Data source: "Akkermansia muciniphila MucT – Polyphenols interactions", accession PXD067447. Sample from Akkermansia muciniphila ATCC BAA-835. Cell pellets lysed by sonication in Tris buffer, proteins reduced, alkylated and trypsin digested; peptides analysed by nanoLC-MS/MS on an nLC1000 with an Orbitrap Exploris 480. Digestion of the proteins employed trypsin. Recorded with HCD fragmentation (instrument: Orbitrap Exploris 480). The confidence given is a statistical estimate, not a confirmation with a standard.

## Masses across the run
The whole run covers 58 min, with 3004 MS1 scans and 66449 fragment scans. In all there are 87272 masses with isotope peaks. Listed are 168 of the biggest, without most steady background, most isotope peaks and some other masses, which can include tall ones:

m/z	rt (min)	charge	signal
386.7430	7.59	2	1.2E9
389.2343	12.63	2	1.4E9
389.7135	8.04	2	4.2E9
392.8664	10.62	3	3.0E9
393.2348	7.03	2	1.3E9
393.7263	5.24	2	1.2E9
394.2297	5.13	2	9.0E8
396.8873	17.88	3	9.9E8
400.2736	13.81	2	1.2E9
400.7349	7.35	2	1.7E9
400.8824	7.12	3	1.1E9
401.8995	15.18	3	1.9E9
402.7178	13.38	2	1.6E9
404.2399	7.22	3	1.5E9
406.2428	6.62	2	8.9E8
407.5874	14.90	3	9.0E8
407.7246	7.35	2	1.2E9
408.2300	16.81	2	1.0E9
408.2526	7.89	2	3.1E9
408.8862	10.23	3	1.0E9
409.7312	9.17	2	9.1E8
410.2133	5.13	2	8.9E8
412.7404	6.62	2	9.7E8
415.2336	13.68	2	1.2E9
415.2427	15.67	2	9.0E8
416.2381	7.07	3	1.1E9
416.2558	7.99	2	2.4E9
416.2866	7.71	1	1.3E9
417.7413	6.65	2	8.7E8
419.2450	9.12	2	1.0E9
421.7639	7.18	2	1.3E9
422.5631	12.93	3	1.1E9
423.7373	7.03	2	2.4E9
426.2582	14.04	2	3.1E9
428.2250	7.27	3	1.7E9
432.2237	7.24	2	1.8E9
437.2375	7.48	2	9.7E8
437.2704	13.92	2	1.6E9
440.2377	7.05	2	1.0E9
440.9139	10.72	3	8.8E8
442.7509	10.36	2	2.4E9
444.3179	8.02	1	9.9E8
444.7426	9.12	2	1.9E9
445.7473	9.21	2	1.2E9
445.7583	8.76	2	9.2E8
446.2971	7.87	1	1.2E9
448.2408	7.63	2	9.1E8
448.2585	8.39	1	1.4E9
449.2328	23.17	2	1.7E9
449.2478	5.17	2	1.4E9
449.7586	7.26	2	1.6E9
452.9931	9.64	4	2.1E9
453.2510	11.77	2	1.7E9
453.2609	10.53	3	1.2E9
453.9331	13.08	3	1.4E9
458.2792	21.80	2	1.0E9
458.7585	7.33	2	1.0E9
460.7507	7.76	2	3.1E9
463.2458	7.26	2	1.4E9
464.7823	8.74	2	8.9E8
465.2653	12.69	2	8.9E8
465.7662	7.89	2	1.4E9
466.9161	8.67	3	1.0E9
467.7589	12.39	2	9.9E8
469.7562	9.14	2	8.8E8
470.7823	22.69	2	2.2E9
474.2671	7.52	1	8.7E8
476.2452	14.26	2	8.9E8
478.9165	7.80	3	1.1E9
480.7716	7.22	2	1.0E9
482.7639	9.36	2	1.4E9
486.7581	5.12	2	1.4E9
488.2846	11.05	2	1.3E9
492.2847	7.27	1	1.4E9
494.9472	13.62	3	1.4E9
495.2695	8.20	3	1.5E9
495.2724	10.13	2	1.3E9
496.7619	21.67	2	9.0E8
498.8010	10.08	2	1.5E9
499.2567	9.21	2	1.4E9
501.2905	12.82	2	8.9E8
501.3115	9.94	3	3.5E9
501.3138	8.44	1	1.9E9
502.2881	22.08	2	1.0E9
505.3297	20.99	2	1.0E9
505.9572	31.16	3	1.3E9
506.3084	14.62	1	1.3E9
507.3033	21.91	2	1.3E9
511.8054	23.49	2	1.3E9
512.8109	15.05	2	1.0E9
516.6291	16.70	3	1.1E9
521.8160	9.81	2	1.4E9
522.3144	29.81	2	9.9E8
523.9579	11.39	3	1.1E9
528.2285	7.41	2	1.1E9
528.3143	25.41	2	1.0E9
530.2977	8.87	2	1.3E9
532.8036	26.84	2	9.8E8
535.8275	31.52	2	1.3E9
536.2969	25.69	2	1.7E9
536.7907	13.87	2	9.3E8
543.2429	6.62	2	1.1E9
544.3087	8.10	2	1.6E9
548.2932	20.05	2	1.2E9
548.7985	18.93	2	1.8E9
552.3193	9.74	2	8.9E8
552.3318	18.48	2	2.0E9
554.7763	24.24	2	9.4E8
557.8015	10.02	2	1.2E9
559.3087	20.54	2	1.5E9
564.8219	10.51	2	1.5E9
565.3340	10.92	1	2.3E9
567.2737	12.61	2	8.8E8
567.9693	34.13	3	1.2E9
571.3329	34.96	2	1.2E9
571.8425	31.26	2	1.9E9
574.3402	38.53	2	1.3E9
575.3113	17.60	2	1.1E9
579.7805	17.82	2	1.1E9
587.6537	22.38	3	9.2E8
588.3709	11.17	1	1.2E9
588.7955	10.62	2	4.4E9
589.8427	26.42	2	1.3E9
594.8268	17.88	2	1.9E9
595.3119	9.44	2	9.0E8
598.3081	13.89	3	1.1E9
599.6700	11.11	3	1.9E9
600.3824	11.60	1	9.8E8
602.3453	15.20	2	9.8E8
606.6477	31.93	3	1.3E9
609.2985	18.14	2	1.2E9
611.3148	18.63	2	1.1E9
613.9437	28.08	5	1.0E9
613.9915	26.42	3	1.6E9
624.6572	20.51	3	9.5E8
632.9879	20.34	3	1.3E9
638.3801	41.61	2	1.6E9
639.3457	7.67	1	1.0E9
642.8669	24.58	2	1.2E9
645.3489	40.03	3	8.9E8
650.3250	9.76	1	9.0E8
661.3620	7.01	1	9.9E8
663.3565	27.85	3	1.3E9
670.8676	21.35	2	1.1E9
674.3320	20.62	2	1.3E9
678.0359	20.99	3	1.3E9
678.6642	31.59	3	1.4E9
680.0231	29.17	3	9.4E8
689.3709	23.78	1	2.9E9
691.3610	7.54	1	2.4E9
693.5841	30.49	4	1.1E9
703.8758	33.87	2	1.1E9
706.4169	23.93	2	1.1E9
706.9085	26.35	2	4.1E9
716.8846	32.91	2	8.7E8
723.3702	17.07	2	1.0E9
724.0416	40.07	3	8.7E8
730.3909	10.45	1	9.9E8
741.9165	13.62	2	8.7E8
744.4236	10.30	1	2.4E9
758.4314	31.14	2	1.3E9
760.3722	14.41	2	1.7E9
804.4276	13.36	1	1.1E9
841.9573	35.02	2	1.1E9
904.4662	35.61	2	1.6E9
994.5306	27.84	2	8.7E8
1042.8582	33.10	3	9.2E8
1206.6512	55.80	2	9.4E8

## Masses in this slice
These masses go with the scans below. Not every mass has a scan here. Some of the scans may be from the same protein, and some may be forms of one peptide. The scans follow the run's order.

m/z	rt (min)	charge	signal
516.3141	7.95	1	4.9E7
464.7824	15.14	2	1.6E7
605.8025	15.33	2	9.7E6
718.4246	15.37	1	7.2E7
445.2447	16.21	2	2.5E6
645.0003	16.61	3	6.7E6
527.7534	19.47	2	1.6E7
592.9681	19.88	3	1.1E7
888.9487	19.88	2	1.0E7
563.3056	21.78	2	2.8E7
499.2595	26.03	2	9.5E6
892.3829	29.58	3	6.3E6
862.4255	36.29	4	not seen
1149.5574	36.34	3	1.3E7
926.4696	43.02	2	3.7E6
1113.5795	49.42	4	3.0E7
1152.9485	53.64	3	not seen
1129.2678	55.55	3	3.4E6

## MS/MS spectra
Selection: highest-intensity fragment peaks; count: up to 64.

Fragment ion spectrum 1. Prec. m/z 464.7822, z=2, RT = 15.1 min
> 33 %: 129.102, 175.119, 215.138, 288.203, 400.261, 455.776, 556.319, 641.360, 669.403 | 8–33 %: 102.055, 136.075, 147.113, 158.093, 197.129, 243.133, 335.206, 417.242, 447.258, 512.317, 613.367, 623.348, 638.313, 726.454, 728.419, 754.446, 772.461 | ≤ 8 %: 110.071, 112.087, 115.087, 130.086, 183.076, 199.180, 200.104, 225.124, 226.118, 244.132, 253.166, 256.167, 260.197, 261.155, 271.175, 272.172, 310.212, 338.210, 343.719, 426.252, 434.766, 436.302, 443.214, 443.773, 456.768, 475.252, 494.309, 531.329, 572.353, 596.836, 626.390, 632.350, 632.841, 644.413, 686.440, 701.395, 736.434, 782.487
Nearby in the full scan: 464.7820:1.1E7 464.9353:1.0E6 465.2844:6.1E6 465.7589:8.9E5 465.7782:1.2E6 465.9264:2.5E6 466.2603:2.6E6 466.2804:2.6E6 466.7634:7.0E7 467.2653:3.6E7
Matches:
#1 ELIREIR 90%
From: GMP synthase (glutamine-hydrolyzing) (Amuc_0738, B2UQ39)
Interpreted peaks: 175.119 is y1, 288.203 is y2, 417.242 is y3, 686.440 is y5, 343.719 is y5++, 400.261 is y6++, 243.133 is b2, 512.317 is b4, 641.360 is b5, 754.446 is b6, 158.093 is y1-NH3, 271.175 is y2-NH3, 556.319 is y4-NH3, 669.403 is y5-NH3, 335.206 is y5-NH3++, 782.487 is y6-NH3, 225.124 is b2-H2O, 338.210 is b3-H2O, 494.309 is b4-H2O, 623.348 is b5-H2O, 736.434 is b6-H2O, 102.055 is a1, 215.138 is a2, 613.367 is a5, 726.454 is a6, 455.776 is precursor-H2O++, 112.087 is R-NH3 immonium

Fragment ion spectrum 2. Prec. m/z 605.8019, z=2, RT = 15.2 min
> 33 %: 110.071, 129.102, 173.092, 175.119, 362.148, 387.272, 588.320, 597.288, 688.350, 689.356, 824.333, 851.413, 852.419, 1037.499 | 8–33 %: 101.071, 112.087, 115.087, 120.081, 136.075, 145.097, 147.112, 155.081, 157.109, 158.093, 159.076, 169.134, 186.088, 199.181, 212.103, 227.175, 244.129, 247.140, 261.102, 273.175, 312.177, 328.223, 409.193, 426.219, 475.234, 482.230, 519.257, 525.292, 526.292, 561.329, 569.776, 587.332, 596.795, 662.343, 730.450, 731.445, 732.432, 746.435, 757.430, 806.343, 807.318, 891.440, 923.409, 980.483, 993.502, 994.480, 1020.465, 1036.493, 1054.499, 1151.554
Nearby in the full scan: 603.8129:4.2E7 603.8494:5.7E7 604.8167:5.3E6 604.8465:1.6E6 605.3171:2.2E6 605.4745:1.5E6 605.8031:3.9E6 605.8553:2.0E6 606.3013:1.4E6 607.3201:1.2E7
Matches:
#1 RYSGNMDVIR 99%
From: FAD dependent oxidoreductase (Amuc_0786, B2UQ85)
Interpreted peaks: 175.119 is y1, 387.272 is y3, 891.440 is y8, 1054.499 is y9, 824.333 is b7, 923.409 is b8, 1036.493 is b9, 157.109 is y1-H2O, 158.093 is y1-NH3, 807.318 is b7-NH3, 596.795 is precursor-H2O++, 597.288 is precursor-NH3++, 112.087 is R-NH3 immonium, 136.075 is Y immonium

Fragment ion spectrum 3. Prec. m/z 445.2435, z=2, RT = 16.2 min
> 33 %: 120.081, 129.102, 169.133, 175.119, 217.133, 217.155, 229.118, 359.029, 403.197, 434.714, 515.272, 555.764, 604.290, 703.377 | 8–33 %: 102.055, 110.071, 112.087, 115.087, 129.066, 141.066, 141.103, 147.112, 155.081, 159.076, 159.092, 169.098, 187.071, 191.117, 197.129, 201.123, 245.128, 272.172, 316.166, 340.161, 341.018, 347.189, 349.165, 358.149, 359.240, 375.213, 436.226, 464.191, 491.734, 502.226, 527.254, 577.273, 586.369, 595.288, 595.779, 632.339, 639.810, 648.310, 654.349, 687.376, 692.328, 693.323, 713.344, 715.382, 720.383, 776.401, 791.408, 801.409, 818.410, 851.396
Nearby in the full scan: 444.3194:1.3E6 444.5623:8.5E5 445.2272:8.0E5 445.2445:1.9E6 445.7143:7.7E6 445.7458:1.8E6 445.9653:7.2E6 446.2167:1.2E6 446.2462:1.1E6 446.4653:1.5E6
Matches: none found

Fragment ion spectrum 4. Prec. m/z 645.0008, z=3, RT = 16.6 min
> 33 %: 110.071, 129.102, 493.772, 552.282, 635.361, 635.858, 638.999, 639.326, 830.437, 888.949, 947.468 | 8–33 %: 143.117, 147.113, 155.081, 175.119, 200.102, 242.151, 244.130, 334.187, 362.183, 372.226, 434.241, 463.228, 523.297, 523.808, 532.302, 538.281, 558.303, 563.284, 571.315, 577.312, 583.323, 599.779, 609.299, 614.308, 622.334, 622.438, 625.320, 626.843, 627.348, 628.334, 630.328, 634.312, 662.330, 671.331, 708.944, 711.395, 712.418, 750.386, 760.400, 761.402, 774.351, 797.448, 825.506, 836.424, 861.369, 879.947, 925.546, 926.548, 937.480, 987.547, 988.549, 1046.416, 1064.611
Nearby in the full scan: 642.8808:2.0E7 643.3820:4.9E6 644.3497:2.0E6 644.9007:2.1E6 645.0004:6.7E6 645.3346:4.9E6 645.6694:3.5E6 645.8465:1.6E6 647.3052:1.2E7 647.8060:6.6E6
Matches:
#1 RGAEFTVADRPVAETASR 99%
From: FAD dependent oxidoreductase (Amuc_0786, B2UQ85)
Interpreted peaks: 175.119 is y1, 434.241 is y4, 563.284 is y5, 634.312 is y6, 830.437 is y8, 493.772 is y9++, 760.400 is y14++, 888.949 is y17++, 662.330 is b6, 761.402 is b7, 947.468 is b9, 552.282 is b10++, 750.386 is b14++, 836.424 is b16++, 879.947 is b17++, 638.999 is precursor-H2O+++, 639.326 is precursor-NH3+++

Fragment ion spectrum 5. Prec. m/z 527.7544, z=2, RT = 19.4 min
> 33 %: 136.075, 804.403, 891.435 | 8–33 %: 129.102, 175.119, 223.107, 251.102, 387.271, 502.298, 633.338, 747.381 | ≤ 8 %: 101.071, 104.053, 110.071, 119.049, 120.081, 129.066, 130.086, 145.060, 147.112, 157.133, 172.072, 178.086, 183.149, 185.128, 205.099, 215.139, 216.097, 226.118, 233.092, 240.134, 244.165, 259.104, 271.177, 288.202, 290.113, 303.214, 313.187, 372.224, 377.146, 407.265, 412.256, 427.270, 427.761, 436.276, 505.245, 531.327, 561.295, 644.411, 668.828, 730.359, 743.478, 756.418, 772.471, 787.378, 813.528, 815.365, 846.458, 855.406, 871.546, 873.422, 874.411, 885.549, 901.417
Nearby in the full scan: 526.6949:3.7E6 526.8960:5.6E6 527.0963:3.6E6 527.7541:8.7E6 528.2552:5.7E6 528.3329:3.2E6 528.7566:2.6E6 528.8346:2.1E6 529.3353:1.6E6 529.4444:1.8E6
Relative to scan 2, this peptide measures about 156.10 Da lighter. The peaks in common include that scan's y1, y3 and y8.
Matches:
#1 YSGNMDVIR 99%
From: FAD dependent oxidoreductase (Amuc_0786, B2UQ85)
Interpreted peaks: 175.119 is y1, 288.202 is y2, 387.271 is y3, 502.298 is y4, 633.338 is y5, 747.381 is y6, 804.403 is y7, 891.435 is y8, 251.102 is b2, 271.177 is y2-NH3, 730.359 is y6-NH3, 787.378 is y7-NH3, 873.422 is y8-H2O, 874.411 is y8-NH3, 233.092 is b2-H2O, 290.113 is b3-H2O, 223.107 is a2, 145.060 is int SG, 172.072 is int GN, 259.104 is int SGN, 104.053 is M immonium, 136.075 is Y immonium

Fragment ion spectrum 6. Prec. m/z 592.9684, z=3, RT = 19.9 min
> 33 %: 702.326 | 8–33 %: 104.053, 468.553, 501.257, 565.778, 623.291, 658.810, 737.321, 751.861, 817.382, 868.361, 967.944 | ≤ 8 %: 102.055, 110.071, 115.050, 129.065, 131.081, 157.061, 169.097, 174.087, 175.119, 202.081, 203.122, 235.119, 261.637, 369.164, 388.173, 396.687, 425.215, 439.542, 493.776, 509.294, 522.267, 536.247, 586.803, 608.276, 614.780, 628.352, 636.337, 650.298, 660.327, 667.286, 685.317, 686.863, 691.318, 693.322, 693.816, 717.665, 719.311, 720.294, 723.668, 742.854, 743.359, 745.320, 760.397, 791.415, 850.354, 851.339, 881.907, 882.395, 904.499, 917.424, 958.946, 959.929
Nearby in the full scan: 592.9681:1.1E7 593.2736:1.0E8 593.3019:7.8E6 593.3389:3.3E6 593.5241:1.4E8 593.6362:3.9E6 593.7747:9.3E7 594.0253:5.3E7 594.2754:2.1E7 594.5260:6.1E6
Relative to scan 4, this peptide measures about 156.10 Da lighter. Recurring here: scan 4's y1, y9++ and y14++.
Matches:
#1 GAEFTVADRPVAETASR 90%
From: FAD dependent oxidoreductase (Amuc_0786, B2UQ85)
Interpreted peaks: 175.119 is y1, 493.776 is y9++, 586.803 is y11++, 636.337 is y12++, 686.863 is y13++, 760.397 is y14++, 129.065 is b2, 102.055 is E immonium
Another precursor seems to contribute: NSPHTAEMVSADEWRHPYSR (4+, m/z 593.27): 202.081 is b2, 425.215 is y3, 522.267 is y4, 608.276 is b6, 737.321 is b7, 868.361 is b8

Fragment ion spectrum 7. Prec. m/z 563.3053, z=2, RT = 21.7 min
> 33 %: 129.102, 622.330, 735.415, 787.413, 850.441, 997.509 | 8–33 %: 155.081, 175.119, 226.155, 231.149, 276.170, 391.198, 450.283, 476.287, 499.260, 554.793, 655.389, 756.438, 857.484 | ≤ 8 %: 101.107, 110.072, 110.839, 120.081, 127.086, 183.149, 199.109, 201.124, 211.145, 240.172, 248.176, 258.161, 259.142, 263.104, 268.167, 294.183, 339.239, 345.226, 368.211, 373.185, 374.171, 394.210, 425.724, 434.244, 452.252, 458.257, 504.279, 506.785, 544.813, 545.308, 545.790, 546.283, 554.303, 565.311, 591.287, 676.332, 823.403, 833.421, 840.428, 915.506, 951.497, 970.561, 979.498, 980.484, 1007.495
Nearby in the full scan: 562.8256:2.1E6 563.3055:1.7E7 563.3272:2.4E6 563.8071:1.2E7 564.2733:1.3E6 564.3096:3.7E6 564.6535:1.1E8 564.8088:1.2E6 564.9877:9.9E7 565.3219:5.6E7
Matches:
#1 KFDIGDFKR 99%
From: GMP synthase (glutamine-hydrolyzing) (Amuc_0738, B2UQ39)
Interpreted peaks: 175.119 is y1, 450.283 is y3, 565.311 is y4, 622.330 is y5, 735.415 is y6, 368.211 is y6++, 850.441 is y7, 425.724 is y7++, 997.509 is y8, 499.260 is y8++, 276.170 is b2, 391.198 is b3, 504.279 is b4, 676.332 is b6, 823.403 is b7, 951.497 is b8, 833.421 is y7-NH3, 979.498 is y8-H2O, 980.484 is y8-NH3, 258.161 is b2-H2O, 259.142 is b2-NH3, 373.185 is b3-H2O, 374.171 is b3-NH3, 101.107 is a1, 248.176 is a2, 476.287 is a4, 554.303 is precursor-H2O++, 554.793 is precursor-NH3++, 263.104 is int FD, 120.081 is F immonium
Another precursor seems to contribute: LPKPVMDIGR (2+, m/z 563.33): 211.145 is b2, 339.239 is b3, 345.226 is y3, 787.413 is y7, 915.506 is y8

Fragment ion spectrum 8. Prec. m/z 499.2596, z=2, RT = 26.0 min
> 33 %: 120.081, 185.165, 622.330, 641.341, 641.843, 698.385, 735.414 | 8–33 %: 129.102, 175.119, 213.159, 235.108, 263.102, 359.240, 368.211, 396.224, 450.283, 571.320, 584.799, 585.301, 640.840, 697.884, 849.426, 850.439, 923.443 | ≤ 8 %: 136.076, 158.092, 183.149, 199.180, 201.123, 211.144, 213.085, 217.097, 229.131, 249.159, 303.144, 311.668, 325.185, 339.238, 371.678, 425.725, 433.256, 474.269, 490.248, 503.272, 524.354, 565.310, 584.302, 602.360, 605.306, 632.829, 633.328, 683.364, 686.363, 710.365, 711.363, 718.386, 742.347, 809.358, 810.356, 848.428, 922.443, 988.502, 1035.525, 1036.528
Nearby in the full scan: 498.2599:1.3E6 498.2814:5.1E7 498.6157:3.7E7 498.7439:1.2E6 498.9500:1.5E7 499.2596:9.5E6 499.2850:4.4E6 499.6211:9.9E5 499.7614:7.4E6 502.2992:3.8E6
Relative to scan 7, this peptide measures about 128.09 Da lighter. Shared peaks include that scan's y1, y3, y4, y5, y6, y6++, y7 and y7++. Shifted by that mass: that scan's b3 to 263.102 (b2 here).
Matches:
#1 FDIGDFKR 99%
From: GMP synthase (glutamine-hydrolyzing) (Amuc_0738, B2UQ39)
Interpreted peaks: 175.119 is y1, 450.283 is y3, 565.310 is y4, 622.330 is y5, 311.668 is y5++, 735.414 is y6, 368.211 is y6++, 850.439 is y7, 425.725 is y7++, 263.102 is b2, 158.092 is y1-NH3, 433.256 is y3-NH3, 605.306 is y5-NH3, 718.386 is y6-NH3, 235.108 is a2, 490.248 is precursor-H2O++, 120.081 is F immonium
Another precursor seems to contribute: VLLYRYNPDLAR (3+, m/z 498.28): 213.159 is b2, 359.240 is y3, 474.269 is y4, 571.320 is y5, 848.428 is y7

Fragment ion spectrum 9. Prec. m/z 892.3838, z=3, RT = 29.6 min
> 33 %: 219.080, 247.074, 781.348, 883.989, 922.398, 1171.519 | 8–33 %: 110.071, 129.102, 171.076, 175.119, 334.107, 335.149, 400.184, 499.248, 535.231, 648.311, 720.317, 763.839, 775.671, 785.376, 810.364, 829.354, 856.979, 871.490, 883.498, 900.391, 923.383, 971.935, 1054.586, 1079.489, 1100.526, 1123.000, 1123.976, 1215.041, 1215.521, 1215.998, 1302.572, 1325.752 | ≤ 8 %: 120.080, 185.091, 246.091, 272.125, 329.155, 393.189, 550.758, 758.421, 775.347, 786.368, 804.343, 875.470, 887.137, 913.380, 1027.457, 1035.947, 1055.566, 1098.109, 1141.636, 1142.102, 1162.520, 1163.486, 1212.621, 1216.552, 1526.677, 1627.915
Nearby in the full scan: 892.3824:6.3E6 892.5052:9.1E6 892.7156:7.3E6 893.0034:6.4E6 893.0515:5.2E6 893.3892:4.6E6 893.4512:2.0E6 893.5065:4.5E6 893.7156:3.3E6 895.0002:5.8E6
Matches:
#1 DMSPSSQVWMSHSDTVDHLAEGCR 99%
From: GMP synthase (glutamine-hydrolyzing) (Amuc_0738, B2UQ39)
Interpreted peaks: 175.119 is y1, 335.149 is y3, 535.231 is y5, 648.311 is y6, 785.376 is y7, 393.189 is y7++, 900.391 is y8, 1100.526 is y10, 550.758 is y10++, 1215.521 is y11, 1302.572 is y12, 720.317 is y13++, 1526.677 is y14, 763.839 is y14++, 829.354 is y15++, 922.398 is y16++, 971.935 is y17++, 1035.947 is y18++, 1079.489 is y19++, 1123.000 is y20++, 1171.519 is y21++, 781.348 is y21+++, 1215.041 is y22++, 810.364 is y22+++, 247.074 is b2, 334.107 is b3, 913.380 is y16-H2O++, 1027.457 is y18-NH3++, 1162.520 is y21-H2O++, 219.080 is a2, 185.091 is int SP, 272.125 is int SPS, 400.184 is int PSSQ, 499.248 is int PSSQV, 110.071 is H immonium

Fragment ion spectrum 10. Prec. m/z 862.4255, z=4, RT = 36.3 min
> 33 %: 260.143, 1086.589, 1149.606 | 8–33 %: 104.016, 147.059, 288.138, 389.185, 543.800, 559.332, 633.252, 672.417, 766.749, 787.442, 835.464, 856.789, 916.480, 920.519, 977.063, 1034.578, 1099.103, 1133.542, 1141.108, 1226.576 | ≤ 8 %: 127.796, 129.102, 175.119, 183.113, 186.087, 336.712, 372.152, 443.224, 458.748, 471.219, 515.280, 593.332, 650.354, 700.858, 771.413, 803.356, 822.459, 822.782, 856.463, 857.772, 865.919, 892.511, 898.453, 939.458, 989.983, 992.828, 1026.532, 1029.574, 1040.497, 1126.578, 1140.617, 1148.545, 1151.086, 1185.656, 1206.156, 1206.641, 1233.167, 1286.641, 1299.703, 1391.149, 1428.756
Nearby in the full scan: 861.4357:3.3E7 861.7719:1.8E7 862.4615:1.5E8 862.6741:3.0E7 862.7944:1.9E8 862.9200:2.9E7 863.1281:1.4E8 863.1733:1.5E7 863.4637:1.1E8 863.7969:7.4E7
Matches:
#1 NAEGVPVSLQWGETTFGIQFHPEVTHSHEGR 90%
From: GMP synthase (glutamine-hydrolyzing) (Amuc_0738, B2UQ39)
Interpreted peaks: 175.119 is y1, 1148.545 is y10, 865.919 is y15++, 939.458 is y16++, 989.983 is y17++, 1040.497 is y18++, 1133.542 is y20++, 1226.576 is y21++, 992.828 is y26+++, 186.087 is b2, 372.152 is b4, 471.219 is b5, 443.224 is a5

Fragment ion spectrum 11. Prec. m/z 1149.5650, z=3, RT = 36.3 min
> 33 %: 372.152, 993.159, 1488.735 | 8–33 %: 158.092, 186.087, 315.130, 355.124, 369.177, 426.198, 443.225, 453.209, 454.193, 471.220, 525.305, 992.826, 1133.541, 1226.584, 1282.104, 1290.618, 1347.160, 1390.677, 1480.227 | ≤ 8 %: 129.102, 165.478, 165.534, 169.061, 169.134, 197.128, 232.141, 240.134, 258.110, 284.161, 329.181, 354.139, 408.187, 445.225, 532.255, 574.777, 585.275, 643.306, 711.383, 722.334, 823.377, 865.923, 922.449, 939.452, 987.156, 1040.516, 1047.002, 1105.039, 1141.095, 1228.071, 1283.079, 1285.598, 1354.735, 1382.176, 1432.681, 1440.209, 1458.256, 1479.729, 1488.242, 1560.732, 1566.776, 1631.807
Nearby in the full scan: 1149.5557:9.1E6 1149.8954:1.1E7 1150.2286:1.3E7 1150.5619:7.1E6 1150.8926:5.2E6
Same neutral mass as scan 10, at another charge and at about the same time. Recurring here: scan 10's b2, b4, b5, y15++, y16++, y18++, y20++ and y21++.
Matches:
#1 NAEGVPVSLQWGETTFGIQFHPEVTHSHEGR 90%
From: GMP synthase (glutamine-hydrolyzing) (Amuc_0738, B2UQ39)
Interpreted peaks: 232.141 is y2, 585.275 is y5, 722.334 is y6, 823.377 is y7, 922.449 is y8, 574.777 is y10++, 1285.598 is y11, 643.306 is y11++, 1432.681 is y12, 1560.732 is y13, 865.923 is y15++, 939.452 is y16++, 1040.516 is y18++, 1105.039 is y19++, 1133.541 is y20++, 1226.584 is y21++, 1290.618 is y22++, 1347.160 is y23++, 1390.677 is y24++, 1440.209 is y25++, 1488.735 is y26++, 1566.776 is y28++, 186.087 is b2, 315.130 is b3, 372.152 is b4, 471.220 is b5, 1282.104 is y22-NH3++, 1382.176 is y24-NH3++, 1479.729 is y26-H2O++, 1480.227 is y26-NH3++, 169.061 is b2-NH3, 354.139 is b4-H2O, 355.124 is b4-NH3, 453.209 is b5-H2O, 454.193 is b5-NH3, 158.092 is a2, 443.225 is a5, 169.134 is int VP-CO, 197.128 is int VP, 258.110 is int AEG, 284.161 is int PVS, 329.181 is int SLQ, 525.305 is int PVSLQ, 711.383 is int PVSLQW
Another precursor seems to contribute: MANKSPNGASYIHFISTGSQPDAGILLDTVNAR (3+, m/z 1149.25): 445.225 is b4, 532.255 is b5, 1354.735 is y13, 1631.807 is b15

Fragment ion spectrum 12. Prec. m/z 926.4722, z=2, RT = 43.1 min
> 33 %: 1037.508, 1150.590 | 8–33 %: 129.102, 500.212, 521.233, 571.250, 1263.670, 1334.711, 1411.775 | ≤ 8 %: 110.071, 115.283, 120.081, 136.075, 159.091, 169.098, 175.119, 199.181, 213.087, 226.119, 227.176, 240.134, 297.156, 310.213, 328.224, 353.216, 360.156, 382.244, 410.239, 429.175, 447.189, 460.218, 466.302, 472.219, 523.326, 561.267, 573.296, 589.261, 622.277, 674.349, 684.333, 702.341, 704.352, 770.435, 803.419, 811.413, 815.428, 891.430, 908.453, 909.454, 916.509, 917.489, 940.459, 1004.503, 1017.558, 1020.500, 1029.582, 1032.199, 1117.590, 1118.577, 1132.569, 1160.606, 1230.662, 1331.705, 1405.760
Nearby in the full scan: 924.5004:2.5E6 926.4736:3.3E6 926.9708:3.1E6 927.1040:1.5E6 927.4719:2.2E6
Matches:
#1 EYGPAALLPETCVGLYR 99%
From: GMP synthase (glutamine-hydrolyzing) (Amuc_0738, B2UQ39)
Interpreted peaks: 175.119 is y1, 811.413 is y7, 940.459 is y8, 1037.508 is y9, 1150.590 is y10, 1263.670 is y11, 1334.711 is y12, 1405.760 is y13, 447.189 is b4, 589.261 is b6, 702.341 is b7, 815.428 is b8, 429.175 is b4-H2O, 500.212 is b5-H2O, 571.250 is b6-H2O, 684.333 is b7-H2O, 561.267 is a6, 674.349 is a7, 169.098 is int PA, 199.181 is int LL-CO, 226.119 is int GPA, 227.176 is int LL, 240.134 is int PAA, 297.156 is int GPAA, 353.216 is int PAAL, 466.302 is int PAALL, 136.075 is Y immonium

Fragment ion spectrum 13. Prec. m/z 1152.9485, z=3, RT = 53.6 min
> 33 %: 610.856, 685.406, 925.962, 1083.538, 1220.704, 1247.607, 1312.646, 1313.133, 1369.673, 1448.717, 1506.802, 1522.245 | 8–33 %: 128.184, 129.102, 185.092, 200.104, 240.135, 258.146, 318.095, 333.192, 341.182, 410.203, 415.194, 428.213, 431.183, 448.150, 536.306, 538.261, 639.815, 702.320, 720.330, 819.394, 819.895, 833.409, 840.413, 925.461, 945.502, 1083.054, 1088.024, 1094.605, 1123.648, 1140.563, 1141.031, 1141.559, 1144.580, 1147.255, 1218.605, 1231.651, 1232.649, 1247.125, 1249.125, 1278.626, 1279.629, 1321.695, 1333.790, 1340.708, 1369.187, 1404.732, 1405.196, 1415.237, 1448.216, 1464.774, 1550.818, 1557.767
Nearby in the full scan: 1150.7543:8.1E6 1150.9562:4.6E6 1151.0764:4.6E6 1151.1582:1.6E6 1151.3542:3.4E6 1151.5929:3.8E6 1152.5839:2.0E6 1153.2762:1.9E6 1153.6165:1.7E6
Matches:
#1 GVTTSPWSAAQLAGHLVC(pam)GTDLPPDLLPAALWK 30%
From: FAD dependent oxidoreductase (Amuc_0786, B2UQ85), if the peptide is right
Interpreted peaks: 333.192 is y2, 685.406 is y6, 1123.648 is y10, 1220.704 is y11, 610.856 is y11++, 1333.790 is y12, 258.146 is b3, 925.962 is b18++, 240.135 is b3-H2O, 341.182 is b4-H2O, 428.213 is b5-H2O, 129.102 is a2, 1147.255 is precursor-NH3+++, 448.150 is int C(pam)GTD, 536.306 is int PPDLL

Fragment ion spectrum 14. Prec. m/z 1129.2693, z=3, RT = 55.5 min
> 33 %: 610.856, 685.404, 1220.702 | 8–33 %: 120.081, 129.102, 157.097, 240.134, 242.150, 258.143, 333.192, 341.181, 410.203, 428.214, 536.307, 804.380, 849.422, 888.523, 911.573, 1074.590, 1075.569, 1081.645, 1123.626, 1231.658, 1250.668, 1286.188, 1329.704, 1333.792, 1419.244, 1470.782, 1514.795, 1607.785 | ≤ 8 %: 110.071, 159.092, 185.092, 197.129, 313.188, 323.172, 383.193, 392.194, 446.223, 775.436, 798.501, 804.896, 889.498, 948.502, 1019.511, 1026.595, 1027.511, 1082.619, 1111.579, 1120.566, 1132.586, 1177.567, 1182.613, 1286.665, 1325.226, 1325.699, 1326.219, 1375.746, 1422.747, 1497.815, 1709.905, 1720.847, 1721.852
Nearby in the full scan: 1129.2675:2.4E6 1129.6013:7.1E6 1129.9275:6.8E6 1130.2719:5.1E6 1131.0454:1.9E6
Matches:
#1 GVTTSPWSAAQLAGHLVCGTDLPPDLLPAALWK 90%
From: FAD dependent oxidoreductase (Amuc_0786, B2UQ85)
Interpreted peaks: 333.192 is y2, 685.404 is y6, 911.573 is y8, 1026.595 is y9, 1220.702 is y11, 610.856 is y11++, 1333.792 is y12, 775.436 is y14++, 1709.905 is y16, 1470.782 is y28++, 157.097 is b2, 258.143 is b3, 446.223 is b5, 240.134 is b3-H2O, 341.181 is b4-H2O, 428.214 is b5-H2O, 129.102 is a2, 185.092 is int SP, 242.150 is int QL, 313.188 is int AQL, 536.307 is int PPDLL, 110.071 is H immonium, 159.092 is W immonium

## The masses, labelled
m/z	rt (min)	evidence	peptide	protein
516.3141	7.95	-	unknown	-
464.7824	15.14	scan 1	ELIREIR	GMP synthase (glutamine-hydrolyzing) (B2UQ39)
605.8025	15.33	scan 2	RYSGNMDVIR	FAD dependent oxidoreductase (B2UQ85)
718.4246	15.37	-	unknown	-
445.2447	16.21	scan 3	unknown	-
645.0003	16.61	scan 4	RGAEFTVADRPVAETASR	FAD dependent oxidoreductase (B2UQ85)
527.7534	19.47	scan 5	YSGNMDVIR	FAD dependent oxidoreductase (B2UQ85)
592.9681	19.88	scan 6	GAEFTVADRPVAETASR	FAD dependent oxidoreductase (B2UQ85)
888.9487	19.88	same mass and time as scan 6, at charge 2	GAEFTVADRPVAETASR	FAD dependent oxidoreductase (B2UQ85)
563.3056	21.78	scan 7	KFDIGDFKR	GMP synthase (glutamine-hydrolyzing) (B2UQ39)
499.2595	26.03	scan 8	FDIGDFKR	GMP synthase (glutamine-hydrolyzing) (B2UQ39)
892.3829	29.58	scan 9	DMSPSSQVWMSHSDTVDHLAEGCR	GMP synthase (glutamine-hydrolyzing) (B2UQ39)
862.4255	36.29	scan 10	NAEGVPVSLQWGETTFGIQFHPEVTHSHEGR	GMP synthase (glutamine-hydrolyzing) (B2UQ39)
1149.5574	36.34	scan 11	NAEGVPVSLQWGETTFGIQFHPEVTHSHEGR	GMP synthase (glutamine-hydrolyzing) (B2UQ39)
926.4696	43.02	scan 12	EYGPAALLPETCVGLYR	GMP synthase (glutamine-hydrolyzing) (B2UQ39)
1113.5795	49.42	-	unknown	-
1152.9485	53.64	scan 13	GVTTSPWSAAQLAGHLVC(pam)GTDLPPDLLPAALWK (only a guess)	FAD dependent oxidoreductase (B2UQ85), if the peptide is right
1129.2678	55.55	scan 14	GVTTSPWSAAQLAGHLVCGTDLPPDLLPAALWK	FAD dependent oxidoreductase (B2UQ85)

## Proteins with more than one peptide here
- Scans 1, 7, 8, 9, 10, 11 and 12: 6 peptides of GMP synthase (glutamine-hydrolyzing) (Amuc_0738, B2UQ39). These scans cover residues 102-142, 147-177 and 192-207 of its 507 residues.
- Scans 2, 4, 5, 6 and 14: 5 peptides of FAD dependent oxidoreductase (Amuc_0786, B2UQ85). These scans cover residues 22-39, 270-279 and 314-346 of its 346 residues. Scan 13 may belong here too.